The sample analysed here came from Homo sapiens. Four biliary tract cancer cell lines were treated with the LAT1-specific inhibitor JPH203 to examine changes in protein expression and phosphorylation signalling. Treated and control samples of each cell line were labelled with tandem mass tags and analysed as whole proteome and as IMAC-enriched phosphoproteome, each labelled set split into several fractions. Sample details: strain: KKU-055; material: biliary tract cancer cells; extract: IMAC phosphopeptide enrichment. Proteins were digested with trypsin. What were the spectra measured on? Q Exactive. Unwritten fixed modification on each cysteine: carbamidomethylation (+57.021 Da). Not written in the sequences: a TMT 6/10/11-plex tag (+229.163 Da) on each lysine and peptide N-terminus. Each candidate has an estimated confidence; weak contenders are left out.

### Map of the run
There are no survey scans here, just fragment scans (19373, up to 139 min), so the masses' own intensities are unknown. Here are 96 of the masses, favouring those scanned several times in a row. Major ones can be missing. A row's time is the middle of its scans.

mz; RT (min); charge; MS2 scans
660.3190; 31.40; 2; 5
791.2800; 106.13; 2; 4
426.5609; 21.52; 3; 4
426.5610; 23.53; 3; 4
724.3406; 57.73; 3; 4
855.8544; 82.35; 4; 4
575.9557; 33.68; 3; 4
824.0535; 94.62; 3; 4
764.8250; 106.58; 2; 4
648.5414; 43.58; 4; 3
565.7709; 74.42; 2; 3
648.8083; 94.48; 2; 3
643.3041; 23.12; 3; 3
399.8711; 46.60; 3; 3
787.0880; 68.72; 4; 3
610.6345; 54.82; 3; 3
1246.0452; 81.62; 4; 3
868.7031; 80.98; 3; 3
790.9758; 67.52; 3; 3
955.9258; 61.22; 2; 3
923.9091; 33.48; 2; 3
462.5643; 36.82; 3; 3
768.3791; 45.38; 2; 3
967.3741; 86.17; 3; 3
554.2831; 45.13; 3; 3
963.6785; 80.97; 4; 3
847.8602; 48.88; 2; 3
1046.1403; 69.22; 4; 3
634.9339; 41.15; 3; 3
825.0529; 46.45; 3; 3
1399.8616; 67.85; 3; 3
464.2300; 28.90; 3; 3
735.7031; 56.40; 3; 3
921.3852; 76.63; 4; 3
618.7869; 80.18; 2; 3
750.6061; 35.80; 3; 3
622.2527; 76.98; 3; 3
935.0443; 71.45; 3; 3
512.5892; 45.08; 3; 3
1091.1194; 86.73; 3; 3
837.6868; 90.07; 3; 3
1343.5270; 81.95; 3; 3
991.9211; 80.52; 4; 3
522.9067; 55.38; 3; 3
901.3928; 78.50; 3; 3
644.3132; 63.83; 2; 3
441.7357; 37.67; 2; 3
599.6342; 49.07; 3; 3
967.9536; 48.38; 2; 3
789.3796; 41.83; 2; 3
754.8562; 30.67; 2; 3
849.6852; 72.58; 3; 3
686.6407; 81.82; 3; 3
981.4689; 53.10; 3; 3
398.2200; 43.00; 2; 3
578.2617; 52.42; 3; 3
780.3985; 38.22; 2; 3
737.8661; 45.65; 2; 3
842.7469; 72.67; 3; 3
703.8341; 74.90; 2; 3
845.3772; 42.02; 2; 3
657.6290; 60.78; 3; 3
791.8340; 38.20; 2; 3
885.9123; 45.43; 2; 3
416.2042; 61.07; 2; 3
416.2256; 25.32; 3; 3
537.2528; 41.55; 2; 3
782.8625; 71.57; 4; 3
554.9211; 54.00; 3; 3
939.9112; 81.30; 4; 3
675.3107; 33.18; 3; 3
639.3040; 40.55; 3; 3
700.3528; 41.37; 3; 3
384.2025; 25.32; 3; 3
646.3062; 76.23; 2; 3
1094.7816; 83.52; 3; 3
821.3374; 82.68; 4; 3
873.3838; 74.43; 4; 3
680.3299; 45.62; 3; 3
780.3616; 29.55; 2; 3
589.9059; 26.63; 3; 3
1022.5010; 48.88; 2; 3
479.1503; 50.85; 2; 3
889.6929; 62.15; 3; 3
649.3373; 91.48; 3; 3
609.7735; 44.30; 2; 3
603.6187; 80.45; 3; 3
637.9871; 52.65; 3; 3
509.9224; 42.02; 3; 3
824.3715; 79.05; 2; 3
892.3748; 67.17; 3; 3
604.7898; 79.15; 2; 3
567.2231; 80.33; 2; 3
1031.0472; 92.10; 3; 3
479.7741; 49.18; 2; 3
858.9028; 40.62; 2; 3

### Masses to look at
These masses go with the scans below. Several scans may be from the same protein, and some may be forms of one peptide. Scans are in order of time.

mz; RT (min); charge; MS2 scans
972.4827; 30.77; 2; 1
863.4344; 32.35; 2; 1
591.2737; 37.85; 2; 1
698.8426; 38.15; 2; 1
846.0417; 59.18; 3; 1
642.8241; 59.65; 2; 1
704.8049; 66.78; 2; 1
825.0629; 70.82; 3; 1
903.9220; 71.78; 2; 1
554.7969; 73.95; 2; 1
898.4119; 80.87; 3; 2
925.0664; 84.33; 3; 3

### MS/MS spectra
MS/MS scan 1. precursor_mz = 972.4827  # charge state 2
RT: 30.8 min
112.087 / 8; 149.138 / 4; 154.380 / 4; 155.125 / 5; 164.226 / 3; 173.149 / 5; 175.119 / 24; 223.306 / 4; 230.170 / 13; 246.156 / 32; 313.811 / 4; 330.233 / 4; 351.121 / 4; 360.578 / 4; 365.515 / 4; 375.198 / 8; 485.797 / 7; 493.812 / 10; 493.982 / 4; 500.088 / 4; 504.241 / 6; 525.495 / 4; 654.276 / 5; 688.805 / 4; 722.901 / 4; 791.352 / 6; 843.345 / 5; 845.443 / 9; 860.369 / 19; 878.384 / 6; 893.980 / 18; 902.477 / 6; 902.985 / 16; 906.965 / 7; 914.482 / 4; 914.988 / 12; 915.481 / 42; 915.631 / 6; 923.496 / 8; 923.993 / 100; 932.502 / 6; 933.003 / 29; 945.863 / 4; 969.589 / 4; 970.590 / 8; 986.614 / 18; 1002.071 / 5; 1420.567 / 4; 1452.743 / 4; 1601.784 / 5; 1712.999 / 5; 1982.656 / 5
Interpreted peaks:
m/z 175.12: y1 +R
m/z 246.16: y2 +A
m/z 375.20: y3 +E
m/z 504.24: y4 +E
m/z 791.35: y7 +ASE
m/z 986.61: b4
m/z 860.37: y8-H3PO4
m/z 969.59: b4-NH3
m/z 330.23: a1
m/z 923.50: precursor-H3PO4^2
m/z 112.09: imm(R-NH3)
m/z 230.17: whole tag
Interpretation: QRKDS[Phospho]ASEEEAR, probable; alternatively QRKDSAS[Phospho]EEEAR, outside chance
The peaks do not settle the modification site.
Source protein: Cell growth-regulating nucleolar protein (LYAR, Q9NX58)

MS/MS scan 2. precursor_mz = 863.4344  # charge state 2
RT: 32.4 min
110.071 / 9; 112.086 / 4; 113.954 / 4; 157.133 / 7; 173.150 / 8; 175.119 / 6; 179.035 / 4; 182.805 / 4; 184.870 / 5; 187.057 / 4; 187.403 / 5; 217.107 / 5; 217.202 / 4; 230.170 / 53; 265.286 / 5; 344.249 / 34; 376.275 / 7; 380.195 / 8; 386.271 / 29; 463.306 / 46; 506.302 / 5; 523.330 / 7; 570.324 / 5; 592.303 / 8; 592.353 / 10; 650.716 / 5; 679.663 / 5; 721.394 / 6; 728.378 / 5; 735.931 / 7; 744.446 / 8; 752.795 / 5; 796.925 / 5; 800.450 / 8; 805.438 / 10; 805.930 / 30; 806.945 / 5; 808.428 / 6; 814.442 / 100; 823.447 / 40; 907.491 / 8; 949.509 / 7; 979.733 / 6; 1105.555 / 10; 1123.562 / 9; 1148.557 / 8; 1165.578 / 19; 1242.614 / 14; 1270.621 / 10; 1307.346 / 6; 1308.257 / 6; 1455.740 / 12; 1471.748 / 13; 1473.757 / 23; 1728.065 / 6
Interpreted peaks:
m/z 376.28: y1 +K
m/z 463.31: y2 +S
m/z 808.43: y5 +ETD
m/z 907.49: y6 +V
m/z 386.27: b1 +R
m/z 523.33: b2 +H
m/z 1105.56: y8-H3PO4
m/z 1242.61: y9-H3PO4
m/z 506.30: b2-NH3
m/z 592.35: b3-H3PO4
m/z 721.39: b4-H3PO4
m/z 949.51: b6-H3PO4
m/z 1165.58: b8-H3PO4
m/z 814.44: precursor-H3PO4^2
m/z 110.07: imm(H)
m/z 112.09: imm(R-NH3)
m/z 230.17: whole tag
Interpretation: RHS[Phospho]EVETDSK, secure
Source protein: Cell growth-regulating nucleolar protein (LYAR, Q9NX58)

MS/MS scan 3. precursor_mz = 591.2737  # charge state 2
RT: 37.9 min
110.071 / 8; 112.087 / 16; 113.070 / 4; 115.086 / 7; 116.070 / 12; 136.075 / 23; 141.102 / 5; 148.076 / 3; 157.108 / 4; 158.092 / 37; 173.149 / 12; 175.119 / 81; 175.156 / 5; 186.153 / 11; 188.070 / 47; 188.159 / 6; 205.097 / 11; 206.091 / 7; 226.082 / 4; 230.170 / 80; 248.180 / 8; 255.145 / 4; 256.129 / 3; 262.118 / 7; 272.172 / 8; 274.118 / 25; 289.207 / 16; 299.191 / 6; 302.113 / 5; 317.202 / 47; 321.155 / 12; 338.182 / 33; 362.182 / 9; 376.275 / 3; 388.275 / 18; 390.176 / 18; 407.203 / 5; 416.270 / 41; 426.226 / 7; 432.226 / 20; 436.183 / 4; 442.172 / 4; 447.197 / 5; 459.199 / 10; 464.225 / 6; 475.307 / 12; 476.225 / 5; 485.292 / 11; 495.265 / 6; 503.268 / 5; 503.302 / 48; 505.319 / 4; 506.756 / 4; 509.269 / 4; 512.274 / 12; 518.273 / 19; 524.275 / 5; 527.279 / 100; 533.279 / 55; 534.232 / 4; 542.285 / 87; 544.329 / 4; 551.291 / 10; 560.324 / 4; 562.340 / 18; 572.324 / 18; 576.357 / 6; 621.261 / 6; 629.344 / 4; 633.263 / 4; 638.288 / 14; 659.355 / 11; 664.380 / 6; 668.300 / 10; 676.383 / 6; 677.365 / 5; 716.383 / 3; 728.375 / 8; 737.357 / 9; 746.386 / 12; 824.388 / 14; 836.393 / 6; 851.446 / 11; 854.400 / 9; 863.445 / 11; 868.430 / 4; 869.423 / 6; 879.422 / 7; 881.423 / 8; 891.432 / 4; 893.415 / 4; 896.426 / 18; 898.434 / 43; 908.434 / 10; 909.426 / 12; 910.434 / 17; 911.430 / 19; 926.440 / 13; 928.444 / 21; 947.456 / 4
Interpreted peaks:
m/z 175.12: y1 +R
m/z 338.18: y2 +Y
m/z 317.20: b1 +S
m/z 416.27: b2 +V
m/z 503.30: b3 +S
m/z 677.37: b5 +SS
m/z 157.11: y1-H2O
m/z 158.09: y1-NH3
m/z 321.16: y2-NH3
m/z 407.20: y3-H3PO4
m/z 668.30: y6-H3PO4
m/z 485.29: b3-H2O
m/z 572.32: b4-H2O
m/z 659.36: b5-H2O
m/z 746.39: b6-H3PO4
m/z 289.21: a1
m/z 388.28: a2
m/z 475.31: a3
m/z 542.29: precursor-H3PO4^2
m/z 112.09: imm(R-NH3)
m/z 136.08: imm(Y)
m/z 230.17: whole tag
Interpretation: SVSSSS[Phospho]YR, probable
Source protein: Vimentin (VIM, P08670)

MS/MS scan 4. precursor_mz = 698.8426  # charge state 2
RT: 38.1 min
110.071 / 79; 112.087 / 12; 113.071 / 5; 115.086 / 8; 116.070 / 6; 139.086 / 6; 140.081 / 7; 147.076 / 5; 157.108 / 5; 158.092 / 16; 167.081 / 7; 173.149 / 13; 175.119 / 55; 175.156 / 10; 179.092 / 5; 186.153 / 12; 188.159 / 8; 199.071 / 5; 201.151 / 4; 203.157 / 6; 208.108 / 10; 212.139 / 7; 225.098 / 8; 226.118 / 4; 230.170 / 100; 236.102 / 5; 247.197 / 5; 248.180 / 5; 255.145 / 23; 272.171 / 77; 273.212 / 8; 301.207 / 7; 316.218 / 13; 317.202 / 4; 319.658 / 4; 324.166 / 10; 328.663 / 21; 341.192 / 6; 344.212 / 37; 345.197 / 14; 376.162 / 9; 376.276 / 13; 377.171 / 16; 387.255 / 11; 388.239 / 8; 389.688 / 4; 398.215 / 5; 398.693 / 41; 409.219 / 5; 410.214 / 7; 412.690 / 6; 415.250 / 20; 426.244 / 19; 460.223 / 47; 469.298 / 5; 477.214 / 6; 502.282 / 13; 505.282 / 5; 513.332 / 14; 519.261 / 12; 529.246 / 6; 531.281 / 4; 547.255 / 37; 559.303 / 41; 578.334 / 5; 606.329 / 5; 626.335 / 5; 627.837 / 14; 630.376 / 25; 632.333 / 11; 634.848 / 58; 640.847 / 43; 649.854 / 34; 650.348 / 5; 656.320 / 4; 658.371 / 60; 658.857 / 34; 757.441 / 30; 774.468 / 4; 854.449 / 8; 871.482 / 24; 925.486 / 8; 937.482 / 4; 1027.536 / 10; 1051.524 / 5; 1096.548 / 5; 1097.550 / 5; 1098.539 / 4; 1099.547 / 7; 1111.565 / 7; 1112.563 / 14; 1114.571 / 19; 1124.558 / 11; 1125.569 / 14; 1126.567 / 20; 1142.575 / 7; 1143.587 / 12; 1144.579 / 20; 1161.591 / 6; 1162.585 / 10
Interpreted peaks:
m/z 175.12: y1 +R
m/z 272.17: y2 +P
m/z 344.21: b1 +N
m/z 415.25: b2 +A
m/z 502.28: b3 +S
m/z 559.30: b4 +G
m/z 658.37: b5 +V
m/z 757.44: b6 +V
m/z 871.48: b7 +N
m/z 157.11: y1-H2O
m/z 158.09: y1-NH3
m/z 255.15: y2-NH3
m/z 341.19: y3-H3PO4
m/z 854.45: b7-NH3
m/z 1027.54: b9-H3PO4
m/z 316.22: a1
m/z 387.26: a2
m/z 630.38: a5
m/z 649.85: precursor-H3PO4^2
m/z 112.09: imm(R-NH3)
m/z 230.17: whole tag
Interpretation: NASGVVNSS[Phospho]PR, secure
Source protein: Macoilin (MACO1, Q8N5G2)

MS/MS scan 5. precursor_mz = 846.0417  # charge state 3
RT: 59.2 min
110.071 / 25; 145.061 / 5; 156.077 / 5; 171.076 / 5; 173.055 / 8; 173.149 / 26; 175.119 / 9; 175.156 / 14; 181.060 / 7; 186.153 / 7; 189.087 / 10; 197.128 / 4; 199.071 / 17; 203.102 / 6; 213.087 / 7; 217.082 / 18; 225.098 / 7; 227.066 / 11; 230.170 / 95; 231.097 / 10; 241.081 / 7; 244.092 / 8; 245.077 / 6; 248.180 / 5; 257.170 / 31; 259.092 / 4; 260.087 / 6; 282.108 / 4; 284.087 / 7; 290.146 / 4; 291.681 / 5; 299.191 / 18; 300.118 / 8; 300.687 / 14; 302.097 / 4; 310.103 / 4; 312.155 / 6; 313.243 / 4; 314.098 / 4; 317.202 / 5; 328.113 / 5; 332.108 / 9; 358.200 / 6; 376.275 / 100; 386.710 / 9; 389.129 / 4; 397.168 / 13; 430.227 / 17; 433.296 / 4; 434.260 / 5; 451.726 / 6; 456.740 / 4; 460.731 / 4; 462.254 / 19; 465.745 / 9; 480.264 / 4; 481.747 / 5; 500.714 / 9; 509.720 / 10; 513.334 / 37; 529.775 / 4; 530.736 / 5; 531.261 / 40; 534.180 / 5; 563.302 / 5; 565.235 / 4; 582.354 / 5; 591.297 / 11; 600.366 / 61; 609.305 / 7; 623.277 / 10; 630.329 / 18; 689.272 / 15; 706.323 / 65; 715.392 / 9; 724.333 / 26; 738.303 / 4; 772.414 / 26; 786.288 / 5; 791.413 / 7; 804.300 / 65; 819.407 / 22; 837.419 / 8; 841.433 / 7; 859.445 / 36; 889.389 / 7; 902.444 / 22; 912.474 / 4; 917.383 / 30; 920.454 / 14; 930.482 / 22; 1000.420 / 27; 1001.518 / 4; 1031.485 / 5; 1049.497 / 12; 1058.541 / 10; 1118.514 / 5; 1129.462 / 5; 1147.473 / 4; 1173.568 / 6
Interpreted peaks:
m/z 376.28: y1 +K
m/z 513.33: y2 +H
m/z 257.17: y2^2
m/z 600.37: y3 +S
m/z 300.69: y3^2
m/z 715.39: y4 +D
m/z 358.20: y4^2
m/z 772.41: y5 +G
m/z 386.71: y5^2
m/z 859.45: y6 +S
m/z 430.23: y6^2
m/z 930.48: y7 +A
m/z 465.75: y7^2
m/z 1001.52: y8 +A
m/z 1058.54: y9 +G
m/z 529.78: y9^2
m/z 1173.57: y10 +D
m/z 397.17: b1 +S[Phospho]
m/z 689.27: b3 +YE
m/z 804.30: b4 +D
m/z 917.38: b5 +L
m/z 1147.47: b7 +TE
m/z 582.35: y3-H2O
m/z 291.68: y3-H2O^2
m/z 841.43: y6-H2O
m/z 912.47: y7-H2O
m/z 456.74: y7-H2O^2
m/z 462.25: b2-H3PO4
m/z 591.30: b3-H3PO4
m/z 706.32: b4-H3PO4
m/z 786.29: b4-H2O
m/z 819.41: b5-H3PO4
m/z 920.45: b6-H3PO4
m/z 1000.42: b6-H2O
m/z 1049.50: b7-H3PO4
m/z 1129.46: b7-H2O
m/z 889.39: a5
m/z 145.06: SG internal
m/z 173.06: DG internal
m/z 189.09: ES-CO internal
m/z 199.07: ES-H2O internal
m/z 203.10: TE-CO internal
m/z 213.09: TE-H2O internal
m/z 217.08: ES internal
m/z 225.10: SH internal
m/z 227.07: ED-H2O internal
m/z 231.10: TE internal
m/z 244.09: DGA internal
m/z 245.08: ED internal
m/z 260.09: SGD internal
m/z 284.09: EDG-H2O internal
m/z 302.10: EDG internal
m/z 314.10: SED-H2O internal
m/z 332.11: SED internal
m/z 389.13: SEDG internal
m/z 110.07: imm(H)
m/z 230.17: whole tag
Interpretation: S[Phospho]YEDLTESEDGAASGDSHK, secure
Source protein: Vacuolar fusion protein MON1 homolog A (MON1A, Q86VX9)

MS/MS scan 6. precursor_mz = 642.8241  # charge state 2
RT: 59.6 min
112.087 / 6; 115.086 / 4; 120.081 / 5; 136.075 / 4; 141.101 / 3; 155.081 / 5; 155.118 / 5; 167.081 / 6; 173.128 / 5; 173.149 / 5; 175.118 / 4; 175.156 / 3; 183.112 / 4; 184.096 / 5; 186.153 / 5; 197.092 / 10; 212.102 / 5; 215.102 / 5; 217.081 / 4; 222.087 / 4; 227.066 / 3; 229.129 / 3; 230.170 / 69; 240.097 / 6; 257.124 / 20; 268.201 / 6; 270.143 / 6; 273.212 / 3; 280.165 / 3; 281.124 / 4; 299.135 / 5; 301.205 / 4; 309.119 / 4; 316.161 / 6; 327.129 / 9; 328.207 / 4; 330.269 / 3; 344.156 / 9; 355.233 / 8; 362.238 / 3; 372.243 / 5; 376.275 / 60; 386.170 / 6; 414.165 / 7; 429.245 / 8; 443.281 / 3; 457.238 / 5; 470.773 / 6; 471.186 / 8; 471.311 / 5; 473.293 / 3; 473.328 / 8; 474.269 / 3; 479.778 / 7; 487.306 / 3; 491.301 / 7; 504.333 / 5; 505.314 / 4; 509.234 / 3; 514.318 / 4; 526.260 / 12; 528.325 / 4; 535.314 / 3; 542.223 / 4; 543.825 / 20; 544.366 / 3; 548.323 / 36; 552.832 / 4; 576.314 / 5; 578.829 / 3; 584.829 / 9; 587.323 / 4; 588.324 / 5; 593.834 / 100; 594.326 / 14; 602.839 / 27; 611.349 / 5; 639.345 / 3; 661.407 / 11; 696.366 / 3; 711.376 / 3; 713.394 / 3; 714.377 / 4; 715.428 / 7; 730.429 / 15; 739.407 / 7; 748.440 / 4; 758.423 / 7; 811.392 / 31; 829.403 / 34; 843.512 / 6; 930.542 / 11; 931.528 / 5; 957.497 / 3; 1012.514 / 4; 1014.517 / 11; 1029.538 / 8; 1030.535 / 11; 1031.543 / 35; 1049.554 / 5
Interpreted peaks: none
Interpretation: unidentified

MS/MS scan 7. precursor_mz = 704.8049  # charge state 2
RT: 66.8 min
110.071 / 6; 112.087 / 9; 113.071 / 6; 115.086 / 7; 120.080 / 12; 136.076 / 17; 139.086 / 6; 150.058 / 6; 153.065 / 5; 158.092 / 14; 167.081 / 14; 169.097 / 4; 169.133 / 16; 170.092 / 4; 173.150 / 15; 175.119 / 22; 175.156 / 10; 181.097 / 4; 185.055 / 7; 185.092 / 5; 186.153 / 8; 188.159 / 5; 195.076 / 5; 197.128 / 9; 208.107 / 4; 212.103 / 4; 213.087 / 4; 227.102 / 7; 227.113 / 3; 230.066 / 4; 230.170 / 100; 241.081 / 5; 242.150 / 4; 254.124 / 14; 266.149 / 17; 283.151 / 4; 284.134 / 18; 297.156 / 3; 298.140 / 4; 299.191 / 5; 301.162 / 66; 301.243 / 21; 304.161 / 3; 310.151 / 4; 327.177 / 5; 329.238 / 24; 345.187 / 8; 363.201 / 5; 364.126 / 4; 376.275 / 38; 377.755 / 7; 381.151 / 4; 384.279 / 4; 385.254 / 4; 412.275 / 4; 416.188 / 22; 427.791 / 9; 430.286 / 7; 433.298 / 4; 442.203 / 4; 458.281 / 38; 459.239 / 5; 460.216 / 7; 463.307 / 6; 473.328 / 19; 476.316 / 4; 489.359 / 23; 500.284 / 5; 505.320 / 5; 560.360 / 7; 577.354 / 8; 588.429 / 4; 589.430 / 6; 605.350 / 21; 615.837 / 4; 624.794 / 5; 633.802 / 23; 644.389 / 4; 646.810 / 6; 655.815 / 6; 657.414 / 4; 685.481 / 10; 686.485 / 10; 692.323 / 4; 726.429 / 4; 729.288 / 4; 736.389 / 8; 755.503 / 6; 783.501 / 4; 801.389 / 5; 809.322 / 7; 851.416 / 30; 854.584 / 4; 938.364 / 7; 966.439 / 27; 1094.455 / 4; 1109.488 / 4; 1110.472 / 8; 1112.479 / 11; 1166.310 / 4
Interpreted peaks:
m/z 175.12: y1 +R
m/z 329.24: b1 +V
m/z 458.28: b2 +E
m/z 605.35: b3 +F
m/z 736.39: b4 +M
m/z 851.42: b5 +D
m/z 966.44: b6 +D
m/z 158.09: y1-NH3
m/z 345.19: y3-H3PO4
m/z 460.22: y4-H3PO4
m/z 301.24: a1
m/z 430.29: a2
m/z 577.35: a3
m/z 655.82: precursor-H3PO4^2
m/z 112.09: imm(R-NH3)
m/z 120.08: imm(F)
m/z 230.17: whole tag
Interpretation: VEFMDDTS[Phospho]R, favoured; alternatively VEFMDDT[Phospho]SR, outside chance
The peaks do not settle the modification site.
Source protein: Small ribosomal subunit protein eS28 (RPS28, P62857)

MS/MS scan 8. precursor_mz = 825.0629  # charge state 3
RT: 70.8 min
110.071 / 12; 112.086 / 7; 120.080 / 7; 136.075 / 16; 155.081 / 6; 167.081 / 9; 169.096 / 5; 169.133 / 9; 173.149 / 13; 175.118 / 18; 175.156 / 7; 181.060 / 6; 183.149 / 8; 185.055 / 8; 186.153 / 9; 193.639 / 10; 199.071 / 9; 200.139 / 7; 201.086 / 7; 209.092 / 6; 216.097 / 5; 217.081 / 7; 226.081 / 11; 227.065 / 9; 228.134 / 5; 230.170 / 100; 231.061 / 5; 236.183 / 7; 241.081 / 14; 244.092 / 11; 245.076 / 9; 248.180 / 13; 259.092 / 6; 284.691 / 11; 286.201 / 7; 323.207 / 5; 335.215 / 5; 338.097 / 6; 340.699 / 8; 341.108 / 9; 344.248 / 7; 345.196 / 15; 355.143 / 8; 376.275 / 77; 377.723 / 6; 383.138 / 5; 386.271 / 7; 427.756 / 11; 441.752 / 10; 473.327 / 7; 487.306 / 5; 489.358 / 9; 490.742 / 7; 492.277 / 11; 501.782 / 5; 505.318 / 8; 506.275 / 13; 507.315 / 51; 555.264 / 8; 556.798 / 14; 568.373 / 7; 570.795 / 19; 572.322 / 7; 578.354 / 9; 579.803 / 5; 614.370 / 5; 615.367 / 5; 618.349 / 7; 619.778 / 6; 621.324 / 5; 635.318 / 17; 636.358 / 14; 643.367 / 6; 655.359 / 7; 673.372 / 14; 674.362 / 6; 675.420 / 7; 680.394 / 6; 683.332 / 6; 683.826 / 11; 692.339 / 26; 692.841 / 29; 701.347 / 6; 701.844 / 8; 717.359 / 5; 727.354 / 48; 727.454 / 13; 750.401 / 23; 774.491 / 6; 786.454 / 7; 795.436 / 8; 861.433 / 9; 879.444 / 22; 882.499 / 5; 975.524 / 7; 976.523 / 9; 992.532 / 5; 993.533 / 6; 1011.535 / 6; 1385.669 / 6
Interpreted peaks:
m/z 376.28: y1 +K
m/z 507.32: y2 +M
m/z 636.36: y3 +E
m/z 750.40: y4 +N
m/z 879.44: y5 +E
m/z 992.53: y6 +L
m/z 386.27: b1 +R
m/z 193.64: b1^2
m/z 490.74: b6^2
m/z 555.26: b7^2 +E
m/z 619.78: b8^2 +E
m/z 618.35: y3-H2O
m/z 861.43: y5-H2O
m/z 568.37: b3-H3PO4
m/z 284.69: b3-H3PO4^2
m/z 377.72: b5-H3PO4^2
m/z 882.50: b6-H3PO4
m/z 441.75: b6-H3PO4^2
m/z 1011.54: b7-H3PO4
m/z 506.28: b7-H3PO4^2
m/z 570.80: b8-H3PO4^2
m/z 635.32: b9-H3PO4^2
m/z 692.34: b10-H3PO4^2
m/z 112.09: imm(R-NH3)
m/z 230.17: whole tag
m/z 692.84: b10-H3PO4^2+i
m/z 993.53: y6+i
Interpretation: RLS[Phospho]EGQEEENLENEMK, secure
Source protein: Rab GTPase-binding effector protein 1 (RABEP1, Q15276)

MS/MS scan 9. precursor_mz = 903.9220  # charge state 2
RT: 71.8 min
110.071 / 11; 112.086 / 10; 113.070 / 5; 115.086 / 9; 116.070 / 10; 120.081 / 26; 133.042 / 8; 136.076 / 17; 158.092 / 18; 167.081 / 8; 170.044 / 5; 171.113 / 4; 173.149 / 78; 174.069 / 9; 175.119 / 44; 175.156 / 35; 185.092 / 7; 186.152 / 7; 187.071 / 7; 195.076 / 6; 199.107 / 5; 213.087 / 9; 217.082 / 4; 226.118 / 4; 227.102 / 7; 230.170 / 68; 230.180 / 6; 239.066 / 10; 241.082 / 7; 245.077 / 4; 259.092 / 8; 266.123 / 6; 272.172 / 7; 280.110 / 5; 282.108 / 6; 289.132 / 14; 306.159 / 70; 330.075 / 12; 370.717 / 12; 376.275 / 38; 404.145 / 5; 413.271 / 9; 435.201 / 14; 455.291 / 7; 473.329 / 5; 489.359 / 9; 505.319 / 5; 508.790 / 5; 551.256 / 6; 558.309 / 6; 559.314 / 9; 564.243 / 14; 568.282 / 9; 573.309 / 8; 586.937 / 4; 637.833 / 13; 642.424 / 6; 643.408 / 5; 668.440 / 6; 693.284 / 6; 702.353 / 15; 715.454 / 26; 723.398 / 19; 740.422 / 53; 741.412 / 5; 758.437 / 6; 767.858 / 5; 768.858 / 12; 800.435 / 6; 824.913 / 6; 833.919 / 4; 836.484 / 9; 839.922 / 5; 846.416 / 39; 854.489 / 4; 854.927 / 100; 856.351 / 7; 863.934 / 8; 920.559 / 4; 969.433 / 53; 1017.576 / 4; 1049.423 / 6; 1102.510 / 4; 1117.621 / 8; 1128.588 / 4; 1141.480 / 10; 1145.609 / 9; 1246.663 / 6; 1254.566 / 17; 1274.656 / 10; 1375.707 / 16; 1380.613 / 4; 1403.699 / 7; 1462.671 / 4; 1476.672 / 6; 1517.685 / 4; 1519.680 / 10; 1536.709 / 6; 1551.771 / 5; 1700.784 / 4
Interpreted peaks:
m/z 175.12: y1 +R
m/z 306.16: y2 +M
m/z 435.20: y3 +E
m/z 564.24: y4 +E
m/z 693.28: y5 +E
m/z 856.35: y6 +Y
m/z 969.43: y7 +L
m/z 1141.48: y9 +GD
m/z 1254.57: y10 +L
m/z 158.09: y1-NH3
m/z 289.13: y2-NH3
m/z 455.29: b2-H3PO4
m/z 740.42: b5-H3PO4
m/z 508.79: b7-H3PO4^2
m/z 1145.61: b8-H3PO4
m/z 573.31: b8-H3PO4^2
m/z 1274.66: b9-H3PO4
m/z 637.83: b9-H3PO4^2
m/z 1403.70: b10-H3PO4
m/z 702.35: b10-H3PO4^2
m/z 854.93: precursor-H3PO4^2
m/z 112.09: imm(R-NH3)
m/z 136.08: imm(Y)
m/z 230.17: whole tag
Interpretation: S[Phospho]RLGDLYEEEMR, secure
Source protein: Vimentin (VIM, P08670)

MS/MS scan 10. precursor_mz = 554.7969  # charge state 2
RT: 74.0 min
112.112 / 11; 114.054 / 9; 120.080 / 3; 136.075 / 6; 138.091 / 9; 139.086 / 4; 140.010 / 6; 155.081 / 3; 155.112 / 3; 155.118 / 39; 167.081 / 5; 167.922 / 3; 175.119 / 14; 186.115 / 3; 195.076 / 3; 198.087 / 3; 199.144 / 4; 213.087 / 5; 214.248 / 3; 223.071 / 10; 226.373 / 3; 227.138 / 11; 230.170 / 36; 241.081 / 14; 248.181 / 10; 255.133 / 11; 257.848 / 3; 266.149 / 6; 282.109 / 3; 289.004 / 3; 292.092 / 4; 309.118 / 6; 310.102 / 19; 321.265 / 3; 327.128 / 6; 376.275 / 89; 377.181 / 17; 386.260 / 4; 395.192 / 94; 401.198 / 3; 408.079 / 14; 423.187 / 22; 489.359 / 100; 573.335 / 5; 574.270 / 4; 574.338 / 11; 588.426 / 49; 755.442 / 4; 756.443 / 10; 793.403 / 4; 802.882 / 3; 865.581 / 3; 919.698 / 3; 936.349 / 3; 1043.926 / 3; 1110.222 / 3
Interpreted peaks: none
Interpretation: unknown

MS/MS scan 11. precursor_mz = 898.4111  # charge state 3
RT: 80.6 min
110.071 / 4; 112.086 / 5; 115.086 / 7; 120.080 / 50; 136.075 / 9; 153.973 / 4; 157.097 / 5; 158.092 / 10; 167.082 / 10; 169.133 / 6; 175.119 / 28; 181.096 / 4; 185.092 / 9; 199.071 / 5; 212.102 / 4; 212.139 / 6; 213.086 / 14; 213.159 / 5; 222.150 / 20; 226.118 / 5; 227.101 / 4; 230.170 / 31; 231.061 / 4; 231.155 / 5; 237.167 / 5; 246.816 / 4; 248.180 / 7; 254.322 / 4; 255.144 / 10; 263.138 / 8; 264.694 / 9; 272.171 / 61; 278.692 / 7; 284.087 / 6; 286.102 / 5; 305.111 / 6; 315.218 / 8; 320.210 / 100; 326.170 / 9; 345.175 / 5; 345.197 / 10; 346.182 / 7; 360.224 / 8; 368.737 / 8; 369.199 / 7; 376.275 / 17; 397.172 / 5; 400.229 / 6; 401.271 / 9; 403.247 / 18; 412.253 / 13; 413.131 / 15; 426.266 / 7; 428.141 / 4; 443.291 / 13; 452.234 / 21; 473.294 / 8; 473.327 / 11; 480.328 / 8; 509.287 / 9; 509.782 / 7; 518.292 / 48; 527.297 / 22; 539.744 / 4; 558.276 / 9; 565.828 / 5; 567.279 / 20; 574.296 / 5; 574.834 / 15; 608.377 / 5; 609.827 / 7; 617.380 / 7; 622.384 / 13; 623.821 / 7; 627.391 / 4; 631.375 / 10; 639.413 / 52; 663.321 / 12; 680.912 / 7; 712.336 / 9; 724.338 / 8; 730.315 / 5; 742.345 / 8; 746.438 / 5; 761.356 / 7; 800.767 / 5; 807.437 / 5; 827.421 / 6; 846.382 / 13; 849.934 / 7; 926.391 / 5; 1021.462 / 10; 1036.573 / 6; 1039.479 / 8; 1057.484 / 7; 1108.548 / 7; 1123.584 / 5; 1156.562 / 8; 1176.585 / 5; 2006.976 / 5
Interpreted peaks:
m/z 175.12: y1 +R
m/z 272.17: y2 +P
m/z 443.29: b2 +GR
m/z 222.15: b2^2
m/z 278.69: b3^2 +L
m/z 369.20: b4^2 +T[Phospho]
m/z 567.28: b8^2
m/z 623.82: b9^2 +I
m/z 158.09: y1-NH3
m/z 255.14: y2-NH3
m/z 742.35: y7-H3PO4
m/z 426.27: b2-NH3
m/z 639.41: b4-H3PO4
m/z 320.21: b4-H3PO4^2
m/z 368.74: b5-H3PO4^2
m/z 412.25: b6-H3PO4^2
m/z 452.23: b6-H2O^2
m/z 518.29: b8-H3PO4^2
m/z 558.28: b8-H2O^2
m/z 574.83: b9-H3PO4^2
m/z 631.38: b10-H3PO4^2
m/z 680.91: b11-H3PO4^2
m/z 157.10: PS-CO internal
m/z 167.08: PS-H2O internal
m/z 185.09: PS internal
m/z 213.09: PD internal
m/z 213.16: IV internal
m/z 326.17: PDI internal
m/z 397.17: PSPD internal
m/z 112.09: imm(R-NH3)
m/z 230.17: whole tag
Interpretation: GRLT[Phospho]PSPDIIVLS[Phospho]DNEASS[Phospho]PR, probable; alternatively GRLT[Phospho]PSPDIIVLS[Phospho]DNEAS[Phospho]SPR, outside chance
The peaks do not settle the modification site.
Source protein: Transcriptional repressor p66-beta (GATAD2B, Q8WXI9)

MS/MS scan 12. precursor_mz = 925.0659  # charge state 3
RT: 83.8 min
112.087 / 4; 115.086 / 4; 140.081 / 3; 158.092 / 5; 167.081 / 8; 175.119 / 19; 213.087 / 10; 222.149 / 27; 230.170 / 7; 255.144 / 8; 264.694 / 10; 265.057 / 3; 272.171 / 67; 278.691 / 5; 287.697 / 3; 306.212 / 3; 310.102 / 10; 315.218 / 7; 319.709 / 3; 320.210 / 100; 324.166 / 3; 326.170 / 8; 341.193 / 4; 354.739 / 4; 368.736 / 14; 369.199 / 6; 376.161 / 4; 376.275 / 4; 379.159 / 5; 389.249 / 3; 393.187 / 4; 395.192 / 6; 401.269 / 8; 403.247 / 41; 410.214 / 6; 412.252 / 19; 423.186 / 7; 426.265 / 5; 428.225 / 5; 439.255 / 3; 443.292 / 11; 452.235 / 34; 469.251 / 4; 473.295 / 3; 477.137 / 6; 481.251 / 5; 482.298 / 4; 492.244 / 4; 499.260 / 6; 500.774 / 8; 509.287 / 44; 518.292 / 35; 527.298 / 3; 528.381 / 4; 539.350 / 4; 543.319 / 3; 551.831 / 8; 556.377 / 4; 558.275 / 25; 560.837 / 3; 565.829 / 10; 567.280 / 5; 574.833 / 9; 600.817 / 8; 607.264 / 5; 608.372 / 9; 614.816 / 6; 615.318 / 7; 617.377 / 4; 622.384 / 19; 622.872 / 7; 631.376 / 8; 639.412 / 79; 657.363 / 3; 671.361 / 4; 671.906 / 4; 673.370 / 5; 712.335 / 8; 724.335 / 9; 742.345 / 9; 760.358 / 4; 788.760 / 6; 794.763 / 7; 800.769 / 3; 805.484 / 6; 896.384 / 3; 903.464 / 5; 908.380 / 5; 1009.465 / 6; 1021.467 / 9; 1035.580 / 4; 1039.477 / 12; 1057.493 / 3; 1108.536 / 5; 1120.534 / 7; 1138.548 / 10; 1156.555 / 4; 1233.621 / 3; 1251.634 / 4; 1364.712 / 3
Against scan 11, the neutral mass is about 79.96 Da heavier. The peaks in common include scan 11's b2, b2^2, b3^2, b4^2, y1 and y2. Shifted by that mass, divided by the ion's charge: that scan's b8^2 to 607.26.
Interpreted peaks:
m/z 175.12: y1 +R
m/z 272.17: y2 +P
m/z 443.29: b2 +GR
m/z 222.15: b2^2
m/z 556.38: b3 +L
m/z 278.69: b3^2
m/z 369.20: b4^2 +T[Phospho]
m/z 607.26: b8^2
m/z 158.09: y1-NH3
m/z 255.14: y2-NH3
m/z 341.19: y3-H3PO4
m/z 428.23: y4-H3PO4
m/z 499.26: y5-H3PO4
m/z 742.35: y7-H3PO4
m/z 426.27: b2-NH3
m/z 539.35: b3-NH3
m/z 639.41: b4-H3PO4
m/z 320.21: b4-H3PO4^2
m/z 368.74: b5-H3PO4^2
m/z 903.46: b6-H3PO4
m/z 452.24: b6-H3PO4^2
m/z 558.28: b8-H3PO4^2
m/z 614.82: b9-H3PO4^2
m/z 671.36: b10-H3PO4^2
m/z 528.38: a3
m/z 213.09: PD internal
m/z 265.06: PS[Phospho] internal
m/z 326.17: PDI internal
m/z 439.26: PDII internal
m/z 477.14: PS[Phospho]PD internal
m/z 112.09: imm(R-NH3)
m/z 230.17: whole tag
m/z 615.32: b9-H3PO4^2+i
Interpretation: GRLT[Phospho]PS[Phospho]PDIIVLS[Phospho]DNEASS[Phospho]PR, probable
Source protein: Transcriptional repressor p66-beta (GATAD2B, Q8WXI9)

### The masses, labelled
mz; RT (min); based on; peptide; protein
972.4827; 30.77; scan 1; QRKDS[Phospho]ASEEEAR (site uncertain); LYAR
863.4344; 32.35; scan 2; RHS[Phospho]EVETDSK; LYAR
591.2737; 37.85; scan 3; SVSSSS[Phospho]YR; VIM
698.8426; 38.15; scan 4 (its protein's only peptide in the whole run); NASGVVNSS[Phospho]PR; MACO1 (rests on one peptide)
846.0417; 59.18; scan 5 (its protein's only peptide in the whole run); S[Phospho]YEDLTESEDGAASGDSHK; MON1A (rests on one peptide)
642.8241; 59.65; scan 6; not assigned; -
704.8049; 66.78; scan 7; VEFMDDTS[Phospho]R (site uncertain); RPS28
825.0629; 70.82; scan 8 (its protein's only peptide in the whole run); RLS[Phospho]EGQEEENLENEMK; RABEP1 (rests on one peptide)
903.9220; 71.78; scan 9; S[Phospho]RLGDLYEEEMR; VIM
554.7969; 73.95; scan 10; not assigned; -
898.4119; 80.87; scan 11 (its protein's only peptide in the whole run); GRLT[Phospho]PSPDIIVLS[Phospho]DNEASS[Phospho]PR (site uncertain); GATAD2B (rests on one peptide)
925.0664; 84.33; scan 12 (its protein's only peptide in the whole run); GRLT[Phospho]PS[Phospho]PDIIVLS[Phospho]DNEASS[Phospho]PR; GATAD2B (rests on one peptide)

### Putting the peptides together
- Scans 1 and 2: 2 peptides of Cell growth-regulating nucleolar protein (LYAR, Q9NX58). These scans cover residues 254-265 and 274-283 of its 379 residues.
- Scans 3 and 9: 2 peptides of Vimentin (VIM, P08670). These scans cover residues 5-12 and 144-155 of its 466 residues.